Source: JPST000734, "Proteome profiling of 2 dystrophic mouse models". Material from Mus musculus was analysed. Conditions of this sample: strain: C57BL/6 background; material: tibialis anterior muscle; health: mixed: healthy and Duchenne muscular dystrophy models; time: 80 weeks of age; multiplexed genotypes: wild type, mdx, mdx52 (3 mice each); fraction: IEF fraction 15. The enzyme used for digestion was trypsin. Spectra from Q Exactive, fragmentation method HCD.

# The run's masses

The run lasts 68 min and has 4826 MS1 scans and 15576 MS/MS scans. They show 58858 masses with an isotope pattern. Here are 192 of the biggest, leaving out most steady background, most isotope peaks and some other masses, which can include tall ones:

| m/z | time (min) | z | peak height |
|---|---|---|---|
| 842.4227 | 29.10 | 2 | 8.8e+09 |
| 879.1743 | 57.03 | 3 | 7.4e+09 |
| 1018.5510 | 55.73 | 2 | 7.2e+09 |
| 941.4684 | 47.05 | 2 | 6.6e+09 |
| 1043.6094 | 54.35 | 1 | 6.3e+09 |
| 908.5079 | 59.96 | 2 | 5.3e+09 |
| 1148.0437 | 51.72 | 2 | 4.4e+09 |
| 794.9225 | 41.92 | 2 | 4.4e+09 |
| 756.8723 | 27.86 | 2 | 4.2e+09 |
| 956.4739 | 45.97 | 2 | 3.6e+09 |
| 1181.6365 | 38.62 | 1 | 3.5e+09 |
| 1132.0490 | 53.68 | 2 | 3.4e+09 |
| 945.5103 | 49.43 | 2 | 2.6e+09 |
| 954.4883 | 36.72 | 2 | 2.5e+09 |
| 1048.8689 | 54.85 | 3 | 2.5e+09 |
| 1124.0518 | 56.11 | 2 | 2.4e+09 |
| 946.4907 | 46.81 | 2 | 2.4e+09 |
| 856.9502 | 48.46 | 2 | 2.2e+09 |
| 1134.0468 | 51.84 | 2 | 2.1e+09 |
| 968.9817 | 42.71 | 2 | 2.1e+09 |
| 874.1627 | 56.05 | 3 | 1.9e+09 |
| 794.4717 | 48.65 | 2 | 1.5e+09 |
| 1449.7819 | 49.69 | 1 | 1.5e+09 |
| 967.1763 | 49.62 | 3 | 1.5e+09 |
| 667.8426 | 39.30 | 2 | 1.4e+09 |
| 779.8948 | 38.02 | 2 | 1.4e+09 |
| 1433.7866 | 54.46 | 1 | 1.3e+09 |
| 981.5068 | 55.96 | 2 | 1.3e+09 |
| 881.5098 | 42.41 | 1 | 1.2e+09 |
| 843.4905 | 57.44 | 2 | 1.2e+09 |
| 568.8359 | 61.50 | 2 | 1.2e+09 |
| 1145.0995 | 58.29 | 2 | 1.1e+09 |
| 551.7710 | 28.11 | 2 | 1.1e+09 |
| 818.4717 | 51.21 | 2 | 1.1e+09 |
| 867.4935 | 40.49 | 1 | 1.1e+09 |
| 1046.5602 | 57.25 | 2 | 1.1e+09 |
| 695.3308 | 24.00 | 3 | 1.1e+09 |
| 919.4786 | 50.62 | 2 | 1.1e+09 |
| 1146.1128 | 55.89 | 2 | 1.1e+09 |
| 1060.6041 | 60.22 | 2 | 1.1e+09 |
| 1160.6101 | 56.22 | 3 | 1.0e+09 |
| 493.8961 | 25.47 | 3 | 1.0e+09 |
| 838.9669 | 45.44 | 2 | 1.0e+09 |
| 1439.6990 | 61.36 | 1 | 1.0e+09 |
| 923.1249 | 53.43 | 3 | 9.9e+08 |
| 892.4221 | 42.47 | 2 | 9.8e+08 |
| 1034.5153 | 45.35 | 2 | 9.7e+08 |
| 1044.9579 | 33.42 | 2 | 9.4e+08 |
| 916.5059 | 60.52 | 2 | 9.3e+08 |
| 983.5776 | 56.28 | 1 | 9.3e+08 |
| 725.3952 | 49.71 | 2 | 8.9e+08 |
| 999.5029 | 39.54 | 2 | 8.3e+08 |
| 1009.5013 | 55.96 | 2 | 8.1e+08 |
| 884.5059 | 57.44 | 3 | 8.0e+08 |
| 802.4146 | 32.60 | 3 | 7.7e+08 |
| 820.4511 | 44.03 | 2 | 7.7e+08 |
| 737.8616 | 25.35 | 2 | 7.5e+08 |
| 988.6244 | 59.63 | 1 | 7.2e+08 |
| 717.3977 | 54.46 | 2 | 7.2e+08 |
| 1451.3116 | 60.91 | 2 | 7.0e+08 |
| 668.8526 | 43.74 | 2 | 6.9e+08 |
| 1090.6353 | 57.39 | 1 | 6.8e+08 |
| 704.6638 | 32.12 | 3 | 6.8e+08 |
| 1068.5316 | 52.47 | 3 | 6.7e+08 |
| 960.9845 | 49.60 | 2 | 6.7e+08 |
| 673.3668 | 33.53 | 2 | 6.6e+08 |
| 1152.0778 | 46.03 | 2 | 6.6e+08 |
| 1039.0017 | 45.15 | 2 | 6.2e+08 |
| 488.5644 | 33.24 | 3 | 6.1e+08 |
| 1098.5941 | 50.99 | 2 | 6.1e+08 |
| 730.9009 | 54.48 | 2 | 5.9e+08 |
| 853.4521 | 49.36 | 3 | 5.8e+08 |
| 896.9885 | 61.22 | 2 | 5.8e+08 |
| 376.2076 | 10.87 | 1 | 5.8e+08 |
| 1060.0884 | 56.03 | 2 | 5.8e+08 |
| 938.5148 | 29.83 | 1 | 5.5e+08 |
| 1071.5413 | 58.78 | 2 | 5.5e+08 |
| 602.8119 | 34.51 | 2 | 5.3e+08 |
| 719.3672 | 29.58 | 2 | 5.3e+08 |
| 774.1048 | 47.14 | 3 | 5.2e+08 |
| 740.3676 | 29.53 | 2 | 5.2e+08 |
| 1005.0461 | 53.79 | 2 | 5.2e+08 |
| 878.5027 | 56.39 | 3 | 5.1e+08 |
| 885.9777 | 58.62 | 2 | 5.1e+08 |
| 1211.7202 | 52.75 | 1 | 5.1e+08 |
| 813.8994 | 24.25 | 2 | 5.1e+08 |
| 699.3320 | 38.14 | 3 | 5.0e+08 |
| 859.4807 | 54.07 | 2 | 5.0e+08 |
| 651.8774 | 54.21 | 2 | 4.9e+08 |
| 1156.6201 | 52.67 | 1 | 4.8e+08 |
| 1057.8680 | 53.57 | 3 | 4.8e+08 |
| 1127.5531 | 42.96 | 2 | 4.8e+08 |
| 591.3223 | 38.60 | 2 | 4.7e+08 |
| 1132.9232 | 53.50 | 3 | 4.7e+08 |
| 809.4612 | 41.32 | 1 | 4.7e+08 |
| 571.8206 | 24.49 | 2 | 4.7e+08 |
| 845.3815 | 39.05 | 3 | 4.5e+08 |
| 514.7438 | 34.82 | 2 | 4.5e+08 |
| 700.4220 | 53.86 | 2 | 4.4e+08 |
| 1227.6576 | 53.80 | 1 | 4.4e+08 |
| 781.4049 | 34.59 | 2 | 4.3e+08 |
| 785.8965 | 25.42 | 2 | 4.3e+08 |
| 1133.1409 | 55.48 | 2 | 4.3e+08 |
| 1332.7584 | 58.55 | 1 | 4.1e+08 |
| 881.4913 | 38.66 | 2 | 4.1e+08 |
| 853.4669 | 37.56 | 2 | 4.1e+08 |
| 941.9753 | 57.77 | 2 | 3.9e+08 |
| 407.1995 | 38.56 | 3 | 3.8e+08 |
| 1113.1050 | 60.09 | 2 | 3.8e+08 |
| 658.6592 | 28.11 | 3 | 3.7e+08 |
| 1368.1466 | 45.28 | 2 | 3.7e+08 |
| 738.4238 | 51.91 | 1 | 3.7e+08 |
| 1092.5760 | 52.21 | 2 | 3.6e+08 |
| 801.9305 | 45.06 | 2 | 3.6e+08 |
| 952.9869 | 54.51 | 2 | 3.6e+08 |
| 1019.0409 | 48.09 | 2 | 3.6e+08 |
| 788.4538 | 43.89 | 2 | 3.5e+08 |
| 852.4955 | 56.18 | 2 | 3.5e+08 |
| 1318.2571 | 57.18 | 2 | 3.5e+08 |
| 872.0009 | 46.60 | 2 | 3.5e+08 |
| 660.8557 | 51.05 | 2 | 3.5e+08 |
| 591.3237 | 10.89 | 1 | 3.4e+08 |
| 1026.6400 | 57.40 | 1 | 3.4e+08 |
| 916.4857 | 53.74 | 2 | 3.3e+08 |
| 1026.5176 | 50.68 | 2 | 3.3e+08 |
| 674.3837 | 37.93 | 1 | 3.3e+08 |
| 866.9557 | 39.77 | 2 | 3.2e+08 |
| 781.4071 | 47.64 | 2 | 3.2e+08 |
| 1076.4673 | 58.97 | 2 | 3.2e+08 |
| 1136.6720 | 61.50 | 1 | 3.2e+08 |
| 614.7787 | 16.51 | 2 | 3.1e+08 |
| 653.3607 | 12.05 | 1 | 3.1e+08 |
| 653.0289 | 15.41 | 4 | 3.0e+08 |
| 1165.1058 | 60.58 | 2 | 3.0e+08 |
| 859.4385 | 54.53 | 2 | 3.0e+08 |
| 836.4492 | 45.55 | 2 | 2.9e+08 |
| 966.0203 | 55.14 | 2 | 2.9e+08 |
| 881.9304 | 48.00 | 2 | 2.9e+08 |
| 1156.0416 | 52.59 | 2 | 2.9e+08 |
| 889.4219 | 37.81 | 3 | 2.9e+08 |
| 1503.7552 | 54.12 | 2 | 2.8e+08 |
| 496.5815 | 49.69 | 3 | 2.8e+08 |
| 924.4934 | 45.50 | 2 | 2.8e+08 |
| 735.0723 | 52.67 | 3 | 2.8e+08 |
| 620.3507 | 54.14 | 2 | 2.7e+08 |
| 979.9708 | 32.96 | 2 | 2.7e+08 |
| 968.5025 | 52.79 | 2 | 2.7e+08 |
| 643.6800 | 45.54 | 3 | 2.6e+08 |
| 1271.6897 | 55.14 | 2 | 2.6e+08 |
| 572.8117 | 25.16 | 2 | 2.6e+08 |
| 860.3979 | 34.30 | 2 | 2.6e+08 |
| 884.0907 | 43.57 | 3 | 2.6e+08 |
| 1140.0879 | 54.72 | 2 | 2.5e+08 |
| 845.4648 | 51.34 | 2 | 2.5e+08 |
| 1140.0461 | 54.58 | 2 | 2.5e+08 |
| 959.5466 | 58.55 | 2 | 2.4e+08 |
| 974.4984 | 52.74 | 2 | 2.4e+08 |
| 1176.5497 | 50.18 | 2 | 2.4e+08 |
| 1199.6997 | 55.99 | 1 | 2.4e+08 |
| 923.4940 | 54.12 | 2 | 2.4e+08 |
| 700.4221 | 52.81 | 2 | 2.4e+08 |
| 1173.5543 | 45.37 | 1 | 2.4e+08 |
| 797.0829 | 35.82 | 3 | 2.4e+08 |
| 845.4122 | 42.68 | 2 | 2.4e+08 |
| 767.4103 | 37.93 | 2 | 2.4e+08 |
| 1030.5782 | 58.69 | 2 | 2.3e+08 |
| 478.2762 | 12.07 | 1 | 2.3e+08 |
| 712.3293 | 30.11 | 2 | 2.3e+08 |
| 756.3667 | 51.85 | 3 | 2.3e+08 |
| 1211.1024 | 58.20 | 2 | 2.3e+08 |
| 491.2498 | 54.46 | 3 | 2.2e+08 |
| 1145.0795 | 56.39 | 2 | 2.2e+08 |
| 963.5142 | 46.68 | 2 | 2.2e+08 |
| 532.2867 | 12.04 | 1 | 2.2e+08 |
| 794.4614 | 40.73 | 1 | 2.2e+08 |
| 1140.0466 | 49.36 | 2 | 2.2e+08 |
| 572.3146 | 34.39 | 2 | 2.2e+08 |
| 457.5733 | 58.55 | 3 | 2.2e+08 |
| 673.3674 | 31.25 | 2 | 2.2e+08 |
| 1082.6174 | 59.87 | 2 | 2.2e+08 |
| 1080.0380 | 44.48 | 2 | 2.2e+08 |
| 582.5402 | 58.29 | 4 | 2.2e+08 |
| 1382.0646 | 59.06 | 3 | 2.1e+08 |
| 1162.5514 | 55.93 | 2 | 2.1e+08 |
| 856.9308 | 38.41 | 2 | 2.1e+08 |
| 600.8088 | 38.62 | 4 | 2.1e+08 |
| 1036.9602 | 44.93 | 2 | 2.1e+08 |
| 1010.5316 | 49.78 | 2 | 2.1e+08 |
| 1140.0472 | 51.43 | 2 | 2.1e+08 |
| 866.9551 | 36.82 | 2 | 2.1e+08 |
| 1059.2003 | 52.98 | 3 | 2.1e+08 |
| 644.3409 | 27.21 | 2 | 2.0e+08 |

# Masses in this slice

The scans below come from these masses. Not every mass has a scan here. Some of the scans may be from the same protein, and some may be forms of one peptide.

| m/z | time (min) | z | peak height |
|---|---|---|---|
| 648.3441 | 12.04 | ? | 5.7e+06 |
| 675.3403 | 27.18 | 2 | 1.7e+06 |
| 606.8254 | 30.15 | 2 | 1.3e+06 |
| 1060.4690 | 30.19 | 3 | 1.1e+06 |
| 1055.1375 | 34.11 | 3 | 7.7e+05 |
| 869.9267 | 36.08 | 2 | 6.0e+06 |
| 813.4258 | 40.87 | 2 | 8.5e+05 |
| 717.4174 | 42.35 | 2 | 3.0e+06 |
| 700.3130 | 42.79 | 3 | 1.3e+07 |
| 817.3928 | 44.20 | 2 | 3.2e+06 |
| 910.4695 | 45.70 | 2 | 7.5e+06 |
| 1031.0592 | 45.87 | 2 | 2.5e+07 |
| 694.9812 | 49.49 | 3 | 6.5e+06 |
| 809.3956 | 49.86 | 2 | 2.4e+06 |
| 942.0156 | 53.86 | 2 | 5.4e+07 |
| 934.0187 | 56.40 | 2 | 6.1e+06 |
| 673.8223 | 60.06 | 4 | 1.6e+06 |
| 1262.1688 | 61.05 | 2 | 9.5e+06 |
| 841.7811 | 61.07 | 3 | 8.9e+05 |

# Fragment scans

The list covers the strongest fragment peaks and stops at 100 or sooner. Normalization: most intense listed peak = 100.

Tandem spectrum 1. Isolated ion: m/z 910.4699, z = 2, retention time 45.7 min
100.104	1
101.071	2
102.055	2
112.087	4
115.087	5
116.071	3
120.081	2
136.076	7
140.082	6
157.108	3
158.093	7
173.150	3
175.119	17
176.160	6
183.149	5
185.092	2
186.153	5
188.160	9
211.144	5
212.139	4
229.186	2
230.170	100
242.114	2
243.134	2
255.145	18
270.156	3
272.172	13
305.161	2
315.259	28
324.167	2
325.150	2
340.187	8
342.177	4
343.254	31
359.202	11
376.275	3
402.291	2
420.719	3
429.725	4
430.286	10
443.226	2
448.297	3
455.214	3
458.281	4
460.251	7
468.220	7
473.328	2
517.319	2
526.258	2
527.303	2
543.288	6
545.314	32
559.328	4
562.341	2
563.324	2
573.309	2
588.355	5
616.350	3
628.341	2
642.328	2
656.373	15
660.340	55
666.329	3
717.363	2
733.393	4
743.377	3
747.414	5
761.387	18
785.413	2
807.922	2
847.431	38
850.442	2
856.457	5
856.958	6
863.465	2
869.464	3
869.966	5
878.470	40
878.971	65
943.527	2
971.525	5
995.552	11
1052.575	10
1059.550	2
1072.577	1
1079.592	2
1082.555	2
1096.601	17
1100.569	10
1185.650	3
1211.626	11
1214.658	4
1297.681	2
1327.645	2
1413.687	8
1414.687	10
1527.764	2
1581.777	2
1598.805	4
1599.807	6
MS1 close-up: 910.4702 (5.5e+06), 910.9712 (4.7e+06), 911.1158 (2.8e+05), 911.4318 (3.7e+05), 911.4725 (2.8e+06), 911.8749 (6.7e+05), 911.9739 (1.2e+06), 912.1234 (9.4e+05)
Explained peaks:
102.055,E immonium
112.087,R-NH3 immonium
157.108,y1-H2O
158.093,y1-NH3
175.119,y1
230.170,whole tag
255.145,y2-NH3
272.172,y2
315.259,a1
340.187,int(PLE)
342.177,y3-NH3
343.254,b1
359.202,y3
402.291,a2
430.286,b2
443.226,y4-NH3
460.251,y4
517.319,a3
527.303,b3-H2O
543.288,y5-CH4SO
545.314,b3
642.328,b4-H2O
656.373,y6-CH4SO
660.340,b4
733.393,a5
743.377,b5-H2O
761.387,b5
785.413,y7-CH4SO
878.470,prec-CH4SO++
878.971,prec-CH4SO++ iso1
943.527,a7
971.525,b7
995.552,y9-CH4SO
1059.550,y9
1072.577,a8
1082.555,b8-H2O
1096.601,y10-CH4SO
1100.569,b8
1211.626,y11-CH4SO
1413.687,y13-CH4SO
1414.687,y13-CH4SO iso1
Call: [TMT6plex]-ISDDTPLEIM[Oxidation]TSPR (confidence 0.99)
Source protein: BCAS3 microtubule associated cell migration factor (Bcas3, Q8CCN5)

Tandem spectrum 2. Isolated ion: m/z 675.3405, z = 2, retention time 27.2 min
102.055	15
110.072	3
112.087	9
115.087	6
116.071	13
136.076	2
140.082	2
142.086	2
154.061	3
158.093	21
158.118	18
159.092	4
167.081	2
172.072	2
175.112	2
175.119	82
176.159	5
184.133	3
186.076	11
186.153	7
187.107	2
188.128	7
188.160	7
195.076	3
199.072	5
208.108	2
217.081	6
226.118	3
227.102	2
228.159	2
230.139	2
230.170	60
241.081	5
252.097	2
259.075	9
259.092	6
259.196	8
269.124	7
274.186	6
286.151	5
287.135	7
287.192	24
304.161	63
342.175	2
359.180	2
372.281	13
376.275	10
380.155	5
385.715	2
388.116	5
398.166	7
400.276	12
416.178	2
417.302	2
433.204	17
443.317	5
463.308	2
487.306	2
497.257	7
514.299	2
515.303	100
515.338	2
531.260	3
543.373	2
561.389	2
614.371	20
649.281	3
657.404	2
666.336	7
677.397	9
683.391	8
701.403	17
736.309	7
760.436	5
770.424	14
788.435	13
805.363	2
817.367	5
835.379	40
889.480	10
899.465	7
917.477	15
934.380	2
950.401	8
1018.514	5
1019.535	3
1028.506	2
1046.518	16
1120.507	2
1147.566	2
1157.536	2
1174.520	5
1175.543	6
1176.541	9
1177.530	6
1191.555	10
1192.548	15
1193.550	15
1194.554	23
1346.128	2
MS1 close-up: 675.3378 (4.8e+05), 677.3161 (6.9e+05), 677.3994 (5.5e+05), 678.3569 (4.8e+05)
Explained peaks:
102.055,E immonium
112.087,R-NH3 immonium
158.093,y1-NH3
175.119,y1
187.107,int(VS)
199.072,int(SE-H2O)
217.081,int(SE)
230.170,whole tag
241.081,int(EE-H2O)
259.092,int(EE)
259.196,a1
286.151,y2-H2O
287.135,y2-NH3
287.192,b1
304.161,y2
372.281,a2
400.276,b2
416.178,y3-NH3
433.204,y3
487.306,a3
515.303,b3
614.371,b4
649.281,y5
666.336,prec-H2O++
683.391,b5-H2O
701.403,b5
736.309,y6
760.436,a6
770.424,b6-H2O
788.435,b6
817.367,y7-H2O
835.379,y7
889.480,a7
899.465,b7-H2O
917.477,b7
950.401,y8
1028.506,b8-H2O
1046.518,b8
Call: [TMT6plex]-GLDVSSEEER (confidence 0.99)
Source protein: Ribosyldihydronicotinamide dehydrogenase [quinone] (Nqo2, Q9JI75)

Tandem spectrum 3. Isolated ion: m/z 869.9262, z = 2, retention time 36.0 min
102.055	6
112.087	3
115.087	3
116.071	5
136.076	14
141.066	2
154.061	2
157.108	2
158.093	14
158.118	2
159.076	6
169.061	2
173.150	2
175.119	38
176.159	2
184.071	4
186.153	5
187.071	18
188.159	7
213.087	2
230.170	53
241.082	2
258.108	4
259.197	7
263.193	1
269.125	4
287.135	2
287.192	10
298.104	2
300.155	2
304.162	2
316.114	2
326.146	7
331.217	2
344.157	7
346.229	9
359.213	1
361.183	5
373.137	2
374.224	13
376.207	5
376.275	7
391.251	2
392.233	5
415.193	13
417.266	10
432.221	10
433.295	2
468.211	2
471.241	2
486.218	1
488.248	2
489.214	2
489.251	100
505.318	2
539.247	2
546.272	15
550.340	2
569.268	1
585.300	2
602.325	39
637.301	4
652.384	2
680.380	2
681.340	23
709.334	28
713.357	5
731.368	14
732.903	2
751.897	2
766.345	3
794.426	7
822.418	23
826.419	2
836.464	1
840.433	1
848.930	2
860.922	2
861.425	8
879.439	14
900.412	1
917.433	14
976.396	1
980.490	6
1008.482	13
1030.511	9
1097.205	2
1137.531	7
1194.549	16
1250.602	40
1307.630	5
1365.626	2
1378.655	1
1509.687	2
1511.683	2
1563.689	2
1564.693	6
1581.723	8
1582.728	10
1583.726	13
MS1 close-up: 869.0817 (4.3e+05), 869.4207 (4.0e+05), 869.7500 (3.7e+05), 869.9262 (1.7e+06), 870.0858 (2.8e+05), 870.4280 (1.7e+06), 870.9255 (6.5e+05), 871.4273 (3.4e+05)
Explained peaks:
102.055,E immonium
112.087,R-NH3 immonium
136.076,Y immonium
157.108,y1-H2O
158.093,y1-NH3
159.076,int(GE-CO)
169.061,int(GE-H2O)
175.119,y1
187.071,int(GE)
230.170,whole tag
258.108,int(AGE)
259.197,a1
287.135,y2-NH3
287.192,b1
298.104,int(GEE-H2O)
300.155,int(LGE)
304.162,y2
316.114,int(GEE)
344.157,y3-NH3
346.229,a2
361.183,y3
373.137,int(GEEG)
374.224,b2
415.193,y4-NH3
432.221,y4
471.241,b3-H2O
489.251,b3
546.272,b4
585.300,y6-NH3
602.325,y6
681.340,a5
709.334,b5
713.357,y7-H2O
731.368,y7
794.426,a6
822.418,b6
860.922,prec-H2O++
879.439,b7
900.412,y9-NH3
917.433,y9
980.490,a8
1008.482,b8
1030.511,y10
1137.531,b9
1194.549,b10
1250.602,y12
1307.630,b11
1365.626,y13
Call: [TMT6plex]-GSDGYLGEEGIAGER (confidence 0.99)
Source protein: Collagen alpha-6(VI) chain (Col6a6, Q8C6K9)

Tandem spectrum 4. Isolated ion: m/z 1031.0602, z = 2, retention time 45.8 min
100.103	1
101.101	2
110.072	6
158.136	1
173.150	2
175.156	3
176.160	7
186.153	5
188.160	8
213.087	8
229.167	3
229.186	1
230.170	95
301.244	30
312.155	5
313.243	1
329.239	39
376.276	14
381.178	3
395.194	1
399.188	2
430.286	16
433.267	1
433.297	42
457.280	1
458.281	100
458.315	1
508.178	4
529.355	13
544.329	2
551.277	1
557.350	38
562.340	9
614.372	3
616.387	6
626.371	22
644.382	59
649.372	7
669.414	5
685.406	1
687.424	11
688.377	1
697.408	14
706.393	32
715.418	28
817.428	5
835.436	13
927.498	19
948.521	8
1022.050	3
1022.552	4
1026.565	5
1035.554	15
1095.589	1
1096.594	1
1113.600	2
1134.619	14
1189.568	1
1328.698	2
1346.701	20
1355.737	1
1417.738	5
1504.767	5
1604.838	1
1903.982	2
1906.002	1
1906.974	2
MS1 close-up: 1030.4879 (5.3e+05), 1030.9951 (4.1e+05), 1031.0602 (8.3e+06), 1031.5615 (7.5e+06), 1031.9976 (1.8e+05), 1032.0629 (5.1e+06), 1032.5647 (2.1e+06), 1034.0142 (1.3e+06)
Explained peaks:
213.087,int(PD)
230.170,whole tag
301.244,a1
312.155,int(PDV)
329.239,b1
376.276,y1
399.188,int(PDVS)
430.286,a2
433.297,y2
458.281,b2
529.355,a3
544.329,y3-H2O
557.350,b3
562.340,y3
616.387,a4
626.371,b4-H2O
644.382,b4
649.372,y4
687.424,a5
688.377,y5-H2O
697.408,b5-H2O
706.393,y5
715.418,b5
817.428,y6-H2O
835.436,y6
927.498,b7
948.521,y7
1022.050,prec-H2O++
1022.552,prec-NH3++
1026.565,b8
1035.554,y8
1095.589,b9-H2O
1096.594,b9-H2O iso1
1113.600,b9
1134.619,y9
1328.698,y11-H2O
1346.701,y11
1355.737,b11
1417.738,y12
1504.767,y13
Call: [TMT6plex]-VEVSAPDVSIEGSEGK[TMT6plex] (confidence 0.99)
Source protein: AHNAK nucleoprotein (Ahnak, E9Q616)

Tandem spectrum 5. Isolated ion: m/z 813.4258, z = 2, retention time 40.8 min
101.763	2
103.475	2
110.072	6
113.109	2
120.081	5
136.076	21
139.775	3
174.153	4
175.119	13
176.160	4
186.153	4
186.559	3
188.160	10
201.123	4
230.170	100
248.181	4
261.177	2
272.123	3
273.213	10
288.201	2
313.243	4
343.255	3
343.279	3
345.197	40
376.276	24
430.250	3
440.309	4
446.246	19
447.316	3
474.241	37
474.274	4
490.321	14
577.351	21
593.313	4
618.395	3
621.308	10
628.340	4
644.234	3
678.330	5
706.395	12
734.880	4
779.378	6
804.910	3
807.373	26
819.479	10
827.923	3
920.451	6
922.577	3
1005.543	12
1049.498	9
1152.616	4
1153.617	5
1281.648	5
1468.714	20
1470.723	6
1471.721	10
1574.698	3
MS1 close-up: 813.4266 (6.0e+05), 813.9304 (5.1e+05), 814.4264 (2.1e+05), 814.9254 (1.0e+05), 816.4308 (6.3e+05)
Explained peaks:
120.081,F immonium
230.170,whole tag
345.197,b1
376.276,y1
446.246,a2
474.241,b2
490.321,y2
577.351,y3
593.313,a3
621.308,b3
678.330,b4
706.395,y4
779.378,a5
804.910,prec-NH3++
807.373,b5
819.479,y5
920.451,b6
1005.543,y7
1049.498,b7
1152.616,y8
1153.617,y8 iso1
1281.648,y9
Call: [TMT6plex]-N[Deamidated]EFGELESNK[TMT6plex] (confidence 0.99)
Source protein: Protein-glutamine gamma-glutamyltransferase 2 (Tgm2, P21981)

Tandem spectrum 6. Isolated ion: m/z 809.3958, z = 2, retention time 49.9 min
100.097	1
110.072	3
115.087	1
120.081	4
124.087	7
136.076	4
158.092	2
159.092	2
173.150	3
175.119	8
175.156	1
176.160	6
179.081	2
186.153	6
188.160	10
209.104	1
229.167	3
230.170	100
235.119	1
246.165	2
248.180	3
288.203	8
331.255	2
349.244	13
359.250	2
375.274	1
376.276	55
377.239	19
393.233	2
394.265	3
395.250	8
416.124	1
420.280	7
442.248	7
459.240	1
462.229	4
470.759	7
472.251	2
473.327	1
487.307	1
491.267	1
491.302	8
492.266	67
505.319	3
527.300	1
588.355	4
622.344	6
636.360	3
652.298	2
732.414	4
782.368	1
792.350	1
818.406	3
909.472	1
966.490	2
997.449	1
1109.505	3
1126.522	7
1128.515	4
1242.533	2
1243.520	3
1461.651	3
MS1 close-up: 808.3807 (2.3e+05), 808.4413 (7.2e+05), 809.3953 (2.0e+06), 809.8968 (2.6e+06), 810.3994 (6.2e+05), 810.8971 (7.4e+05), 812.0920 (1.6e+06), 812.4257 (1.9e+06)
Explained peaks:
120.081,F immonium
159.092,W immonium
230.170,whole tag
349.244,a1
359.250,y1-NH3
376.276,y1
377.239,b1
491.302,y2
492.266,b2
622.344,y3
652.298,b3
792.350,b5-H2O
909.472,y5
966.490,y6
1109.505,y7-NH3
1126.522,y7
Call: [TMT6plex]-FN[Deamidated]C[Carbamidomethyl]GTWMDK[TMT6plex] (confidence 0.99)
Source protein: Glycogen debranching enzyme (Agl, F8VPN4)

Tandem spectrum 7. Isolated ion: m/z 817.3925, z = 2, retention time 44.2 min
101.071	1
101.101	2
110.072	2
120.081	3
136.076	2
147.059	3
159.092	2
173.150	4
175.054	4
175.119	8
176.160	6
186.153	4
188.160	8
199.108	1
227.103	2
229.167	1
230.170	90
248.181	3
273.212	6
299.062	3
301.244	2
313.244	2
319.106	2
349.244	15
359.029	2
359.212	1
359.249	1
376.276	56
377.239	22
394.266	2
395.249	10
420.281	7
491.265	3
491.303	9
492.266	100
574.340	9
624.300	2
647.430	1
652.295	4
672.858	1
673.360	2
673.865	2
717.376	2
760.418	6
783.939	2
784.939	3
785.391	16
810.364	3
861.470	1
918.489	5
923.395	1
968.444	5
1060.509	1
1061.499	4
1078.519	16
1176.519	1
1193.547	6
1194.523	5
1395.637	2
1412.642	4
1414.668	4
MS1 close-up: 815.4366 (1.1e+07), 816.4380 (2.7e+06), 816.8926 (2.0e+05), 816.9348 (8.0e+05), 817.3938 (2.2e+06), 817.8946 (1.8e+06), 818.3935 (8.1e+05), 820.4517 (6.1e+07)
Relative to scan 6, this peptide measures about 15.99 Da heavier. Shared peaks include that scan's b1, b2, b3, y1 and y2.
Explained peaks:
120.081,F immonium
159.092,W immonium
230.170,whole tag
319.106,int(C[Carbamidomethyl]GT)
349.244,a1
359.249,y1-NH3
376.276,y1
377.239,b1
491.303,y2
492.266,b2
574.340,y3-CH4SO
624.300,a3
652.295,b3
760.418,y4-CH4SO
785.391,prec-CH4SO++
810.364,b5
861.470,y5-CH4SO
918.489,y6-CH4SO
1078.519,y7-CH4SO
1193.547,y8-CH4SO
Call: [TMT6plex]-FN[Deamidated]C[Carbamidomethyl]GTWM[Oxidation]DK[TMT6plex] (confidence 0.85) or [TMT6plex]-FN[Deamidated]C[Carbamidomethyl]GTW[Oxidation]MDK[TMT6plex] (confidence 0.15)
Same sequence; the site is what is uncertain.
Source protein: Glycogen debranching enzyme (Agl, F8VPN4)

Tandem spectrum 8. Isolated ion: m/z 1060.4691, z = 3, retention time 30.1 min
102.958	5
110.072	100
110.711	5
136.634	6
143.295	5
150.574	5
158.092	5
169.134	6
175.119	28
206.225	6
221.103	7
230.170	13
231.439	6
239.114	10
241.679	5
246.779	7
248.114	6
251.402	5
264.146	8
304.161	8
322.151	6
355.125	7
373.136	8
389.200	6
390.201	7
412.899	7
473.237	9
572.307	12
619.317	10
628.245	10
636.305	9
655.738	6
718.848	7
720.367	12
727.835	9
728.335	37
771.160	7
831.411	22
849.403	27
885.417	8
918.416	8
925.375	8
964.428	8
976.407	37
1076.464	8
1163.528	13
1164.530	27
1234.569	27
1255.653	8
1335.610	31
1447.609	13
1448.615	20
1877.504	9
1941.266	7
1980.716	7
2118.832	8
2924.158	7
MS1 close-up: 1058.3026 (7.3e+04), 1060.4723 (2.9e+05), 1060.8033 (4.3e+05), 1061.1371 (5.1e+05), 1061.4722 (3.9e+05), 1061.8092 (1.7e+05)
Explained peaks:
110.072,H immonium
158.092,y1-NH3
175.119,y1
221.103,int(HT-H2O)
230.170,whole tag
239.114,int(HT)
355.125,int(QED-H2O)
373.136,int(QED)
390.201,b1
473.237,b2-CH4SO
572.307,b3-CH4SO
619.317,y5
636.305,b3
720.367,y6
727.835,y13-H2O++
728.335,y13-NH3++
849.403,y7
925.375,b5
964.428,y8
976.407,b6-CH4SO
1163.528,y10
1234.569,y11
1335.610,y12
1447.609,b10-CH4SO
1448.615,b10-CH4SO iso1
Call: [TMT6plex]-C[Carbamidomethyl]M[Oxidation]VC[Carbamidomethyl]EDVQEDPVHTAAQDETSQQTR (confidence 0.90)
Source protein: Cardiac-enriched FHL2-interacting protein (CEFIP, D3Z1D3)

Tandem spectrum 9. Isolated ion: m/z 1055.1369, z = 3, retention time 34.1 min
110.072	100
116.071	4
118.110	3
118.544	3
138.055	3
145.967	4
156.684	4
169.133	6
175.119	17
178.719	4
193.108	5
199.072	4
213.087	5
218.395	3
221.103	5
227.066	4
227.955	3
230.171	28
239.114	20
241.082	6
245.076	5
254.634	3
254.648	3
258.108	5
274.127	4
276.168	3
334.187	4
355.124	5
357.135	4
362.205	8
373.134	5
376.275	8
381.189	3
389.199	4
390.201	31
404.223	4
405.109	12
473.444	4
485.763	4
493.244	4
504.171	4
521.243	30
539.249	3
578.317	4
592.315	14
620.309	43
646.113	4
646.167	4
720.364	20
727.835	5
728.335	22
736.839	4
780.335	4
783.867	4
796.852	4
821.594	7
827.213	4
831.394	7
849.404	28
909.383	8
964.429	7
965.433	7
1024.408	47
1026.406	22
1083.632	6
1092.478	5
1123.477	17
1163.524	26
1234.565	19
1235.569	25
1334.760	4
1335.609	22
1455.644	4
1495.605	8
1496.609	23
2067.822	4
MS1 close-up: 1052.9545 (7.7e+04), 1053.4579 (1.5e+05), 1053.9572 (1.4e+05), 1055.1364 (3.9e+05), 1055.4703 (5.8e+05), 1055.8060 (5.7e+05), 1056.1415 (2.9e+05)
Relative to scan 8, this peptide measures about 16.00 Da lighter. Shared peaks include that scan's b1, y1, y6, y7, y8, y10, y11 and y12. Shifted by that mass: that scan's b3 to 620.309, b5 to 909.383.
Explained peaks:
110.072,H immonium
175.119,y1
213.087,int(DP)
221.103,int(HT-H2O)
227.066,int(ED-H2O)
230.171,whole tag
239.114,int(HT)
245.076,int(ED)
258.108,int(QE)
276.168,y2
334.187,int(PVH)
355.124,int(QED-H2O)
362.205,a1
373.134,int(QED)
381.189,int(HTAA)
390.201,b1
404.223,y3
405.109,int(C[Carbamidomethyl]ED)
493.244,a2
504.171,int(VC[Carbamidomethyl]ED)
521.243,b2
592.315,a3
620.309,b3
720.364,y6
727.835,y13-H2O++
728.335,y13-NH3++
736.839,y13++
780.335,b4
831.394,y7-H2O
849.404,y7
909.383,b5
964.429,y8
965.433,y8 iso1
1024.408,b6
1092.478,y9
1123.477,b7
1163.524,y10
1234.565,y11
1235.569,y11 iso1
1335.609,y12
1455.644,y13-NH3
1495.605,b10
Call: [TMT6plex]-C[Carbamidomethyl]MVC[Carbamidomethyl]EDVQEDPVHTAAQDETSQQTR (confidence 0.99)
Source protein: Cardiac-enriched FHL2-interacting protein (CEFIP, D3Z1D3)

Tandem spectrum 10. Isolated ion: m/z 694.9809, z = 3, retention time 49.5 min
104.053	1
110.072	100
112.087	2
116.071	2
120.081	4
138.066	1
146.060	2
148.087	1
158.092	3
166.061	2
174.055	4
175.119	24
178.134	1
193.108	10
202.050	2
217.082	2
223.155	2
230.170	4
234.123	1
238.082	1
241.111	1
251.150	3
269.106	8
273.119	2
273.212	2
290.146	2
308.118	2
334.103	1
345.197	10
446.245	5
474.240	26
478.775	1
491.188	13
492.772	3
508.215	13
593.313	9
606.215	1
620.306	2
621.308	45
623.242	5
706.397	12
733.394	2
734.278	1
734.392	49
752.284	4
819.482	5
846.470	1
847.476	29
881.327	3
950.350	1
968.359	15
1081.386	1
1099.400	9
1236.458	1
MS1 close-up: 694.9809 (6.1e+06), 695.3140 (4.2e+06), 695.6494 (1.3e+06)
Explained peaks:
104.053,M immonium
110.072,H immonium
112.087,R-NH3 immonium
120.081,F immonium
158.092,y1-NH3
175.119,y1
217.082,int(SE)
223.155,int(LH-CO)
230.170,whole tag
241.111,int(HM-CO)
251.150,int(LH)
269.106,int(HM)
273.119,y2-NH3
290.146,y2
334.103,int(DW[Dioxidation])
345.197,b1
446.245,a2
474.240,b2
491.188,y3-NH3
492.772,b6++
508.215,y3
593.313,a3
606.215,y4-NH3
621.308,b3
623.242,y4
706.397,a4
734.278,y5-H2O
734.392,b4
752.284,y5
819.482,a5
847.476,b5
881.327,y6
950.350,y7-H2O
968.359,y7
1081.386,y8-H2O
1099.400,y8
1236.458,y9
Call: [TMT6plex]-DEFLLHMSEEDW[Dioxidation]DR (confidence 0.90)
Source protein: (3R)-3-hydroxyacyl-CoA dehydrogenase (Hsd17b8, P50171)

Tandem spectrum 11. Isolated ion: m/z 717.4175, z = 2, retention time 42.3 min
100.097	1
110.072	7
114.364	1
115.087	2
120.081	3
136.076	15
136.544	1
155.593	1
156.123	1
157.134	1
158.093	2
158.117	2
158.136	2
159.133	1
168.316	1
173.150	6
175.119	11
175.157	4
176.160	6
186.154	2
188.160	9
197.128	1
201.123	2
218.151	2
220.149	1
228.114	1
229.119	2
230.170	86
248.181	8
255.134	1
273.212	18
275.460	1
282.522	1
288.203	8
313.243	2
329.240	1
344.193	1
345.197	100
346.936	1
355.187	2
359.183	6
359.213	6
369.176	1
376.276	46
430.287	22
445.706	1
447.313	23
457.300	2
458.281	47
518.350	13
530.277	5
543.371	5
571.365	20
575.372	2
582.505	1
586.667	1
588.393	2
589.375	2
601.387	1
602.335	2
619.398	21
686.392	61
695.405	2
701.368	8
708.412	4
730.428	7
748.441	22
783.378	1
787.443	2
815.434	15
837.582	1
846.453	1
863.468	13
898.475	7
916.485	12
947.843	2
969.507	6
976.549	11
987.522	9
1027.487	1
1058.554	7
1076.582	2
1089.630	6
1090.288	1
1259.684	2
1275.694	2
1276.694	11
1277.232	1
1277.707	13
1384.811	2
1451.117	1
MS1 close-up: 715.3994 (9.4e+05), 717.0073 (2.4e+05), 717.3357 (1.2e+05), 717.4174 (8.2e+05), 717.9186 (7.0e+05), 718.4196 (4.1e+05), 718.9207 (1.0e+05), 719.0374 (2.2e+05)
Explained peaks:
201.123,int(LD-CO)
229.119,int(LD)
230.170,whole tag
345.197,b1
376.276,y1
430.287,a2
447.313,y2
458.281,b2
518.350,y3
543.371,a3
571.365,b3
601.387,y4-H2O
619.398,y4
686.392,b4
708.412,prec-H2O++
730.428,y5-H2O
748.441,y5
787.443,a5
815.434,b5
863.468,y6
898.475,b6-H2O
916.485,b6
969.507,b7-H2O
976.549,y7
987.522,b7
1058.554,b8
1089.630,y8
Call: [TMT6plex]-DILDETAAK[TMT6plex] (confidence 0.99)
Source protein: Immunity-related GTPase family M protein 2 (Irgm2, A0A140LIF8)

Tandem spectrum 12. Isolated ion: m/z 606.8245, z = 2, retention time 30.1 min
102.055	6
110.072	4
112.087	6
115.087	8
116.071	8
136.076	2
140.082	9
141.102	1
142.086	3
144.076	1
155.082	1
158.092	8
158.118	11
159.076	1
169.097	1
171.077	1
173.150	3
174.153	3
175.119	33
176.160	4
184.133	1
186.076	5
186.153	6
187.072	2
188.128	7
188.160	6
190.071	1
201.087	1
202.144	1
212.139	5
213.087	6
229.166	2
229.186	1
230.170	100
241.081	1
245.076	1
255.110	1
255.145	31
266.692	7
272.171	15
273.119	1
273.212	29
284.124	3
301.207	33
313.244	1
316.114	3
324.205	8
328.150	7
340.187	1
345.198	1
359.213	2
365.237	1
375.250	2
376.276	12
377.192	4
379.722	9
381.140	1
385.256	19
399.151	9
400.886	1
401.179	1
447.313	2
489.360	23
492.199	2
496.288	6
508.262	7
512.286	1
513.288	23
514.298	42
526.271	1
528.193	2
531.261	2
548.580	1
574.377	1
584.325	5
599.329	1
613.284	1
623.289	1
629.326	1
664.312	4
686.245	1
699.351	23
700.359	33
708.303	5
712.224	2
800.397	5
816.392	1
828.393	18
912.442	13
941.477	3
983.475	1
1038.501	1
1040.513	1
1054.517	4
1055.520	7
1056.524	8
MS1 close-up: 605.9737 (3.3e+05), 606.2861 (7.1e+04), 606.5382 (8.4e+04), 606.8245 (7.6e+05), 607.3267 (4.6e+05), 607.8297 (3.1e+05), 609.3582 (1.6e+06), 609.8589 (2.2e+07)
Explained peaks:
102.055,E immonium
112.087,R-NH3 immonium
158.092,y1-NH3
159.076,int(DA-CO)
175.119,y1
187.072,int(DA)
213.087,int(PD)
230.170,whole tag
245.076,int(DE)
255.145,y2-NH3
272.171,y2
273.212,a1
284.124,int(PDA)
301.207,b1
316.114,int(ADE)
340.187,int(ELP)
385.256,y3
399.151,int(PDAD)
496.288,y4-H2O
513.288,b3
514.298,y4
528.193,int(PDADE)
584.325,b4
629.326,y5
699.351,b5
700.359,y6
800.397,a6
828.393,b6
912.442,y8
941.477,b7
Call: [TMT6plex]-APDADELPR (confidence 0.99)
Source protein: Aconitate hydratase, mitochondrial (Aco2, Q99KI0)

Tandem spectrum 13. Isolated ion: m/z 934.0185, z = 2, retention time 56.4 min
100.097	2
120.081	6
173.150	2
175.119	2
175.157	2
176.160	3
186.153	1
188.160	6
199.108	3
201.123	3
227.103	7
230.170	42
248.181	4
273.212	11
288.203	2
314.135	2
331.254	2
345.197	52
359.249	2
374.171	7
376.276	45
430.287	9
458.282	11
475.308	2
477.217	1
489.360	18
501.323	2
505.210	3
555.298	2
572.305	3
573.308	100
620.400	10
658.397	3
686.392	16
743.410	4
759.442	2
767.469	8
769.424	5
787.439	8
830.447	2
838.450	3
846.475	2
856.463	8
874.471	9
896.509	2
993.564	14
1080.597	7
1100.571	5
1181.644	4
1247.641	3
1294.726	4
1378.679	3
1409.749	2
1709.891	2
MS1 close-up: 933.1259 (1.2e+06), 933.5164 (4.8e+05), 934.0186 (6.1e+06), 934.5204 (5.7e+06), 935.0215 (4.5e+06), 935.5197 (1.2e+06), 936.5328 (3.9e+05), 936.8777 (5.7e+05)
Explained peaks:
120.081,F immonium
199.108,int(PE-CO)
227.103,int(PE)
230.170,whole tag
314.135,int(SPE)
345.197,b1
359.249,y1-NH3
374.171,int(PEF)
376.276,y1
430.287,a2
458.282,b2
489.360,y2
505.210,int(PEFM)
555.298,b3-H2O
573.308,b3
620.400,y3
658.397,a4
686.392,b4
759.442,a5
767.469,y4
769.424,b5-H2O
787.439,b5
846.475,a6
856.463,b6-H2O
874.471,b6
896.509,y5
993.564,y6
1080.597,y7
1100.571,b8
1181.644,y8
1247.641,b9
1294.726,y9
1378.679,b10
1409.749,y10
Call: [TMT6plex]-DIDITSPEFMIK[TMT6plex] (confidence 0.99)
Source protein: AHNAK nucleoprotein (Ahnak, E9Q616)

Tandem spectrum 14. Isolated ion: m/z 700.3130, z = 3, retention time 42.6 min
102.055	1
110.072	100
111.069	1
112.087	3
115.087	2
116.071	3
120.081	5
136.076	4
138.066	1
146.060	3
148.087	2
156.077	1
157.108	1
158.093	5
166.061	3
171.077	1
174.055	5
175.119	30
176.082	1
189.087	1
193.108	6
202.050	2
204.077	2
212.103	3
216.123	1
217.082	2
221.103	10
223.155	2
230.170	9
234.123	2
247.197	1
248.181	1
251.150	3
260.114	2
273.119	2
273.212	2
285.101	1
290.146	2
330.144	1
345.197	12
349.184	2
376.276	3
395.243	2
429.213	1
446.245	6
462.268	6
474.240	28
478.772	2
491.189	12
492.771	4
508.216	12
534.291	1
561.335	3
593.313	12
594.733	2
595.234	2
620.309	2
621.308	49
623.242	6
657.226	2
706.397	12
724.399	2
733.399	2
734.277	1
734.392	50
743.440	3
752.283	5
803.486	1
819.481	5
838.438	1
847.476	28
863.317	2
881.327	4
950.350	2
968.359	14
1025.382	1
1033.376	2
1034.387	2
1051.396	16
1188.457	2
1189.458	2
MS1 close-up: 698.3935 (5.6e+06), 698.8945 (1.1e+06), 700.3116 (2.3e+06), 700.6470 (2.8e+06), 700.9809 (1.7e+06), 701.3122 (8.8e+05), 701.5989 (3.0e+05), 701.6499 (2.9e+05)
Against scan 10, the neutral mass is about 16.00 Da heavier. The peaks in common include that scan's b6++, y1, y2, y3, y4, y5, y6 and y7.
Explained peaks:
102.055,E immonium
110.072,H immonium
112.087,R-NH3 immonium
120.081,F immonium
157.108,y1-H2O
158.093,y1-NH3
175.119,y1
189.087,int(SE-CO)
217.082,int(SE)
223.155,int(LH-CO)
230.170,whole tag
251.150,int(LH)
273.119,y2-NH3
285.101,int(HM[Oxidation])
290.146,y2
345.197,b1
446.245,a2
474.240,b2
491.189,y3-NH3
492.771,b6++
508.216,y3
593.313,a3
621.308,b3
623.242,y4
706.397,a4
734.277,y5-H2O
734.392,b4
752.283,y5
819.481,a5
847.476,b5
863.317,y6-H2O
881.327,y6
950.350,y7-H2O
968.359,y7
1051.396,y8-CH4SO
1188.457,y9-CH4SO
1189.458,y9-CH4SO iso1
Call: [TMT6plex]-DEFLLHM[Oxidation]SEEDW[Dioxidation]DR (confidence 0.90)
Source protein: (3R)-3-hydroxyacyl-CoA dehydrogenase (Hsd17b8, P50171)

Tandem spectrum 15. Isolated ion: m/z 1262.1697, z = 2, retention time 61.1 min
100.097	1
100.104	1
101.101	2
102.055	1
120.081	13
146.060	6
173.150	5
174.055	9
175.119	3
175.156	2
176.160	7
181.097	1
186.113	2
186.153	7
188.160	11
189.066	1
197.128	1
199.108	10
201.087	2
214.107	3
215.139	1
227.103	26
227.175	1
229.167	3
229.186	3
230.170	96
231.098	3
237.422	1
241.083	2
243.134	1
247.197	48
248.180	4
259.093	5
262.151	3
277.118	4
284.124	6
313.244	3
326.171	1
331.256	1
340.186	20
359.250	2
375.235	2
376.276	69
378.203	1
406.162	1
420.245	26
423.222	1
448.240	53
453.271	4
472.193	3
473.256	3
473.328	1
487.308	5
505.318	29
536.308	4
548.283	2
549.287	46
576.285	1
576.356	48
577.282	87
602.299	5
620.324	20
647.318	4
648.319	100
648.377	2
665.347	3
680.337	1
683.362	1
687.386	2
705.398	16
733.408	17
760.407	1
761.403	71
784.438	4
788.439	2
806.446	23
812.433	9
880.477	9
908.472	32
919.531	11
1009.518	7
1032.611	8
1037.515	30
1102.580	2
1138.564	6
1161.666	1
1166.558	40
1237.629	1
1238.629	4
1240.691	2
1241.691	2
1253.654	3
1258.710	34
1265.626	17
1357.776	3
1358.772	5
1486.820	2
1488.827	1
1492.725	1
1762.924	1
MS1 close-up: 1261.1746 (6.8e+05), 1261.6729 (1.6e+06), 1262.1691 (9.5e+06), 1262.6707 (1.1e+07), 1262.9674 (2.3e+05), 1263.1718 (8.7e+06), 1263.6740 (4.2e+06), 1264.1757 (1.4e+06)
Explained peaks:
102.055,E immonium
120.081,F immonium
197.128,int(VP)
199.108,int(PE-CO)
201.087,int(EA)
215.139,int(LT)
227.103,int(PE)
227.175,int(LL)
230.170,whole tag
231.098,int(TE)
241.083,int(EE-H2O)
243.134,int(EL)
259.093,int(EE)
277.118,int(FE)
326.171,int(EVP)
340.186,int(PEL)
359.250,y1-NH3
376.276,y1
406.162,int(FEE)
420.245,a1
448.240,b1
453.271,int(PELL)
487.308,y2-H2O
505.318,y2
549.287,a2
576.356,y3
577.282,b2
620.324,a3
648.319,b3
683.362,int(PELLTE)
687.386,y4-H2O
705.398,y4
733.408,a4
761.403,b4
788.439,y5-H2O
806.446,y5
880.477,a5
908.472,b5
919.531,y6
1009.518,a6
1032.611,y7
1037.515,b6
1138.564,a7
1161.666,y8
1166.558,b7
1237.629,a8
1240.691,y9-H2O
1241.691,y9-NH3
1253.654,prec-NH3++
1258.710,y9
1265.626,b8
1357.776,y10
1358.772,y10 iso1
1486.820,y11
1762.924,y13
Call: [TMT6plex]-W[Dioxidation]EALFEEVPELLTEAEK[TMT6plex] (confidence 0.90)
Source protein: Bifunctional purine biosynthesis protein ATIC (Atic, Q9CWJ9)

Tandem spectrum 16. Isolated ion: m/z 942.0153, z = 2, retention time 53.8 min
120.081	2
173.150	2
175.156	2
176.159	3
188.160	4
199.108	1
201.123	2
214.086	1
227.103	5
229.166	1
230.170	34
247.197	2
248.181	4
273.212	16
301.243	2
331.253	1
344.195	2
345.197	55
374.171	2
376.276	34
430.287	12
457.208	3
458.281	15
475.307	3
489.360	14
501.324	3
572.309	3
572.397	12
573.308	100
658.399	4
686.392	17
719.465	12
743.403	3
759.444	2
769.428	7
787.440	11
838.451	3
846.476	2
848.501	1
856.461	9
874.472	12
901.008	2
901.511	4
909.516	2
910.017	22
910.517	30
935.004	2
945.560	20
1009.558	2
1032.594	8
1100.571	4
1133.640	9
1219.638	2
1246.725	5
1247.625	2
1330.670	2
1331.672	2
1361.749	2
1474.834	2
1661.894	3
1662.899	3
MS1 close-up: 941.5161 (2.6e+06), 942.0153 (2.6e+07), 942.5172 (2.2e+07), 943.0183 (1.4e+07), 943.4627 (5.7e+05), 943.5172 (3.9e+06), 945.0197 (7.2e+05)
Against scan 13, the neutral mass is about 15.99 Da heavier. The peaks in common include that scan's b3, b4, b5, b6, b8, b9, y1 and y2. Moved by the same mass: that scan's y6 to 1009.558.
Explained peaks:
120.081,F immonium
199.108,int(PE-CO)
227.103,int(PE)
230.170,whole tag
345.197,b1
374.171,int(PEF)
376.276,y1
430.287,a2
458.281,b2
489.360,y2
572.397,y3-CH4SO
573.308,b3
658.399,a4
686.392,b4
719.465,y4-CH4SO
759.444,a5
769.428,b5-H2O
787.440,b5
846.476,a6
856.461,b6-H2O
874.472,b6
910.017,prec-CH4SO++
910.517,prec-CH4SO++ iso1
945.560,y6-CH4SO
1009.558,y6
1032.594,y7-CH4SO
1100.571,b8
1133.640,y8-CH4SO
1219.638,a9
1246.725,y9-CH4SO
1247.625,b9
1330.670,b10-CH4SO
1331.672,b10-CH4SO iso1
1361.749,y10-CH4SO
1474.834,y11-CH4SO
Call: [TMT6plex]-DIDITSPEFM[Oxidation]IK[TMT6plex] (confidence 0.99)
Source protein: AHNAK nucleoprotein (Ahnak, E9Q616)

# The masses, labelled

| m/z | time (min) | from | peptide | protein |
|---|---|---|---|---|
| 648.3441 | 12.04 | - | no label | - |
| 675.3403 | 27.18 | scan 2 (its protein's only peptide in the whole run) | [TMT6plex]-GLDVSSEEER | Nqo2 (rests on one peptide) |
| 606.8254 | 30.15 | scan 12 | [TMT6plex]-APDADELPR | Aco2 |
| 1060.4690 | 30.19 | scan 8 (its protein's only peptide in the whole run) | [TMT6plex]-C[Carbamidomethyl]M[Oxidation]VC[Carbamidomethyl]EDVQEDPVHTAAQDETSQQTR | CEFIP (rests on one peptide) |
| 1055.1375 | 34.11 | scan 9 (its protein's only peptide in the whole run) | [TMT6plex]-C[Carbamidomethyl]MVC[Carbamidomethyl]EDVQEDPVHTAAQDETSQQTR | CEFIP (rests on one peptide) |
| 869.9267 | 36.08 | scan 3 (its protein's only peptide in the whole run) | [TMT6plex]-GSDGYLGEEGIAGER | Col6a6 (rests on one peptide) |
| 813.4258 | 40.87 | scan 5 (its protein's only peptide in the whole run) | [TMT6plex]-N[Deamidated]EFGELESNK[TMT6plex] | Tgm2 (rests on one peptide) |
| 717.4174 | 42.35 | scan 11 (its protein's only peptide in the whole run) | [TMT6plex]-DILDETAAK[TMT6plex] | Irgm2 (rests on one peptide) |
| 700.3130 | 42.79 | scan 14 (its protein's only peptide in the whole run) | [TMT6plex]-DEFLLHM[Oxidation]SEEDW[Dioxidation]DR | Hsd17b8 (rests on one peptide) |
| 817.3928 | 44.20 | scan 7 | [TMT6plex]-FN[Deamidated]C[Carbamidomethyl]GTWM[Oxidation]DK[TMT6plex] (site uncertain) | Agl |
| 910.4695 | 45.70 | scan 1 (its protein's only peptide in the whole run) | [TMT6plex]-ISDDTPLEIM[Oxidation]TSPR | Bcas3 (rests on one peptide) |
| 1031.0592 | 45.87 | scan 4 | [TMT6plex]-VEVSAPDVSIEGSEGK[TMT6plex] | Ahnak |
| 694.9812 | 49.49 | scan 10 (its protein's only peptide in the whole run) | [TMT6plex]-DEFLLHMSEEDW[Dioxidation]DR | Hsd17b8 (rests on one peptide) |
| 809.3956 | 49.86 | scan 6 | [TMT6plex]-FN[Deamidated]C[Carbamidomethyl]GTWMDK[TMT6plex] | Agl |
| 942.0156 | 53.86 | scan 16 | [TMT6plex]-DIDITSPEFM[Oxidation]IK[TMT6plex] | Ahnak |
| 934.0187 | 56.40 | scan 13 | [TMT6plex]-DIDITSPEFMIK[TMT6plex] | Ahnak |
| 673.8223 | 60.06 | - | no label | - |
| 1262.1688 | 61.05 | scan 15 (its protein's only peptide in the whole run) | [TMT6plex]-W[Dioxidation]EALFEEVPELLTEAEK[TMT6plex] | Atic (rests on one peptide) |
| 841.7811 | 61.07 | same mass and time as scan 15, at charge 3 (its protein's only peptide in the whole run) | [TMT6plex]-W[Dioxidation]EALFEEVPELLTEAEK[TMT6plex] | Atic (rests on one peptide) |

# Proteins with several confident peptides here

- Scans 4, 13 and 16: 2 peptides of AHNAK nucleoprotein (Ahnak, E9Q616). These scans cover residues 173-184 and 784-799 of its 5656 residues.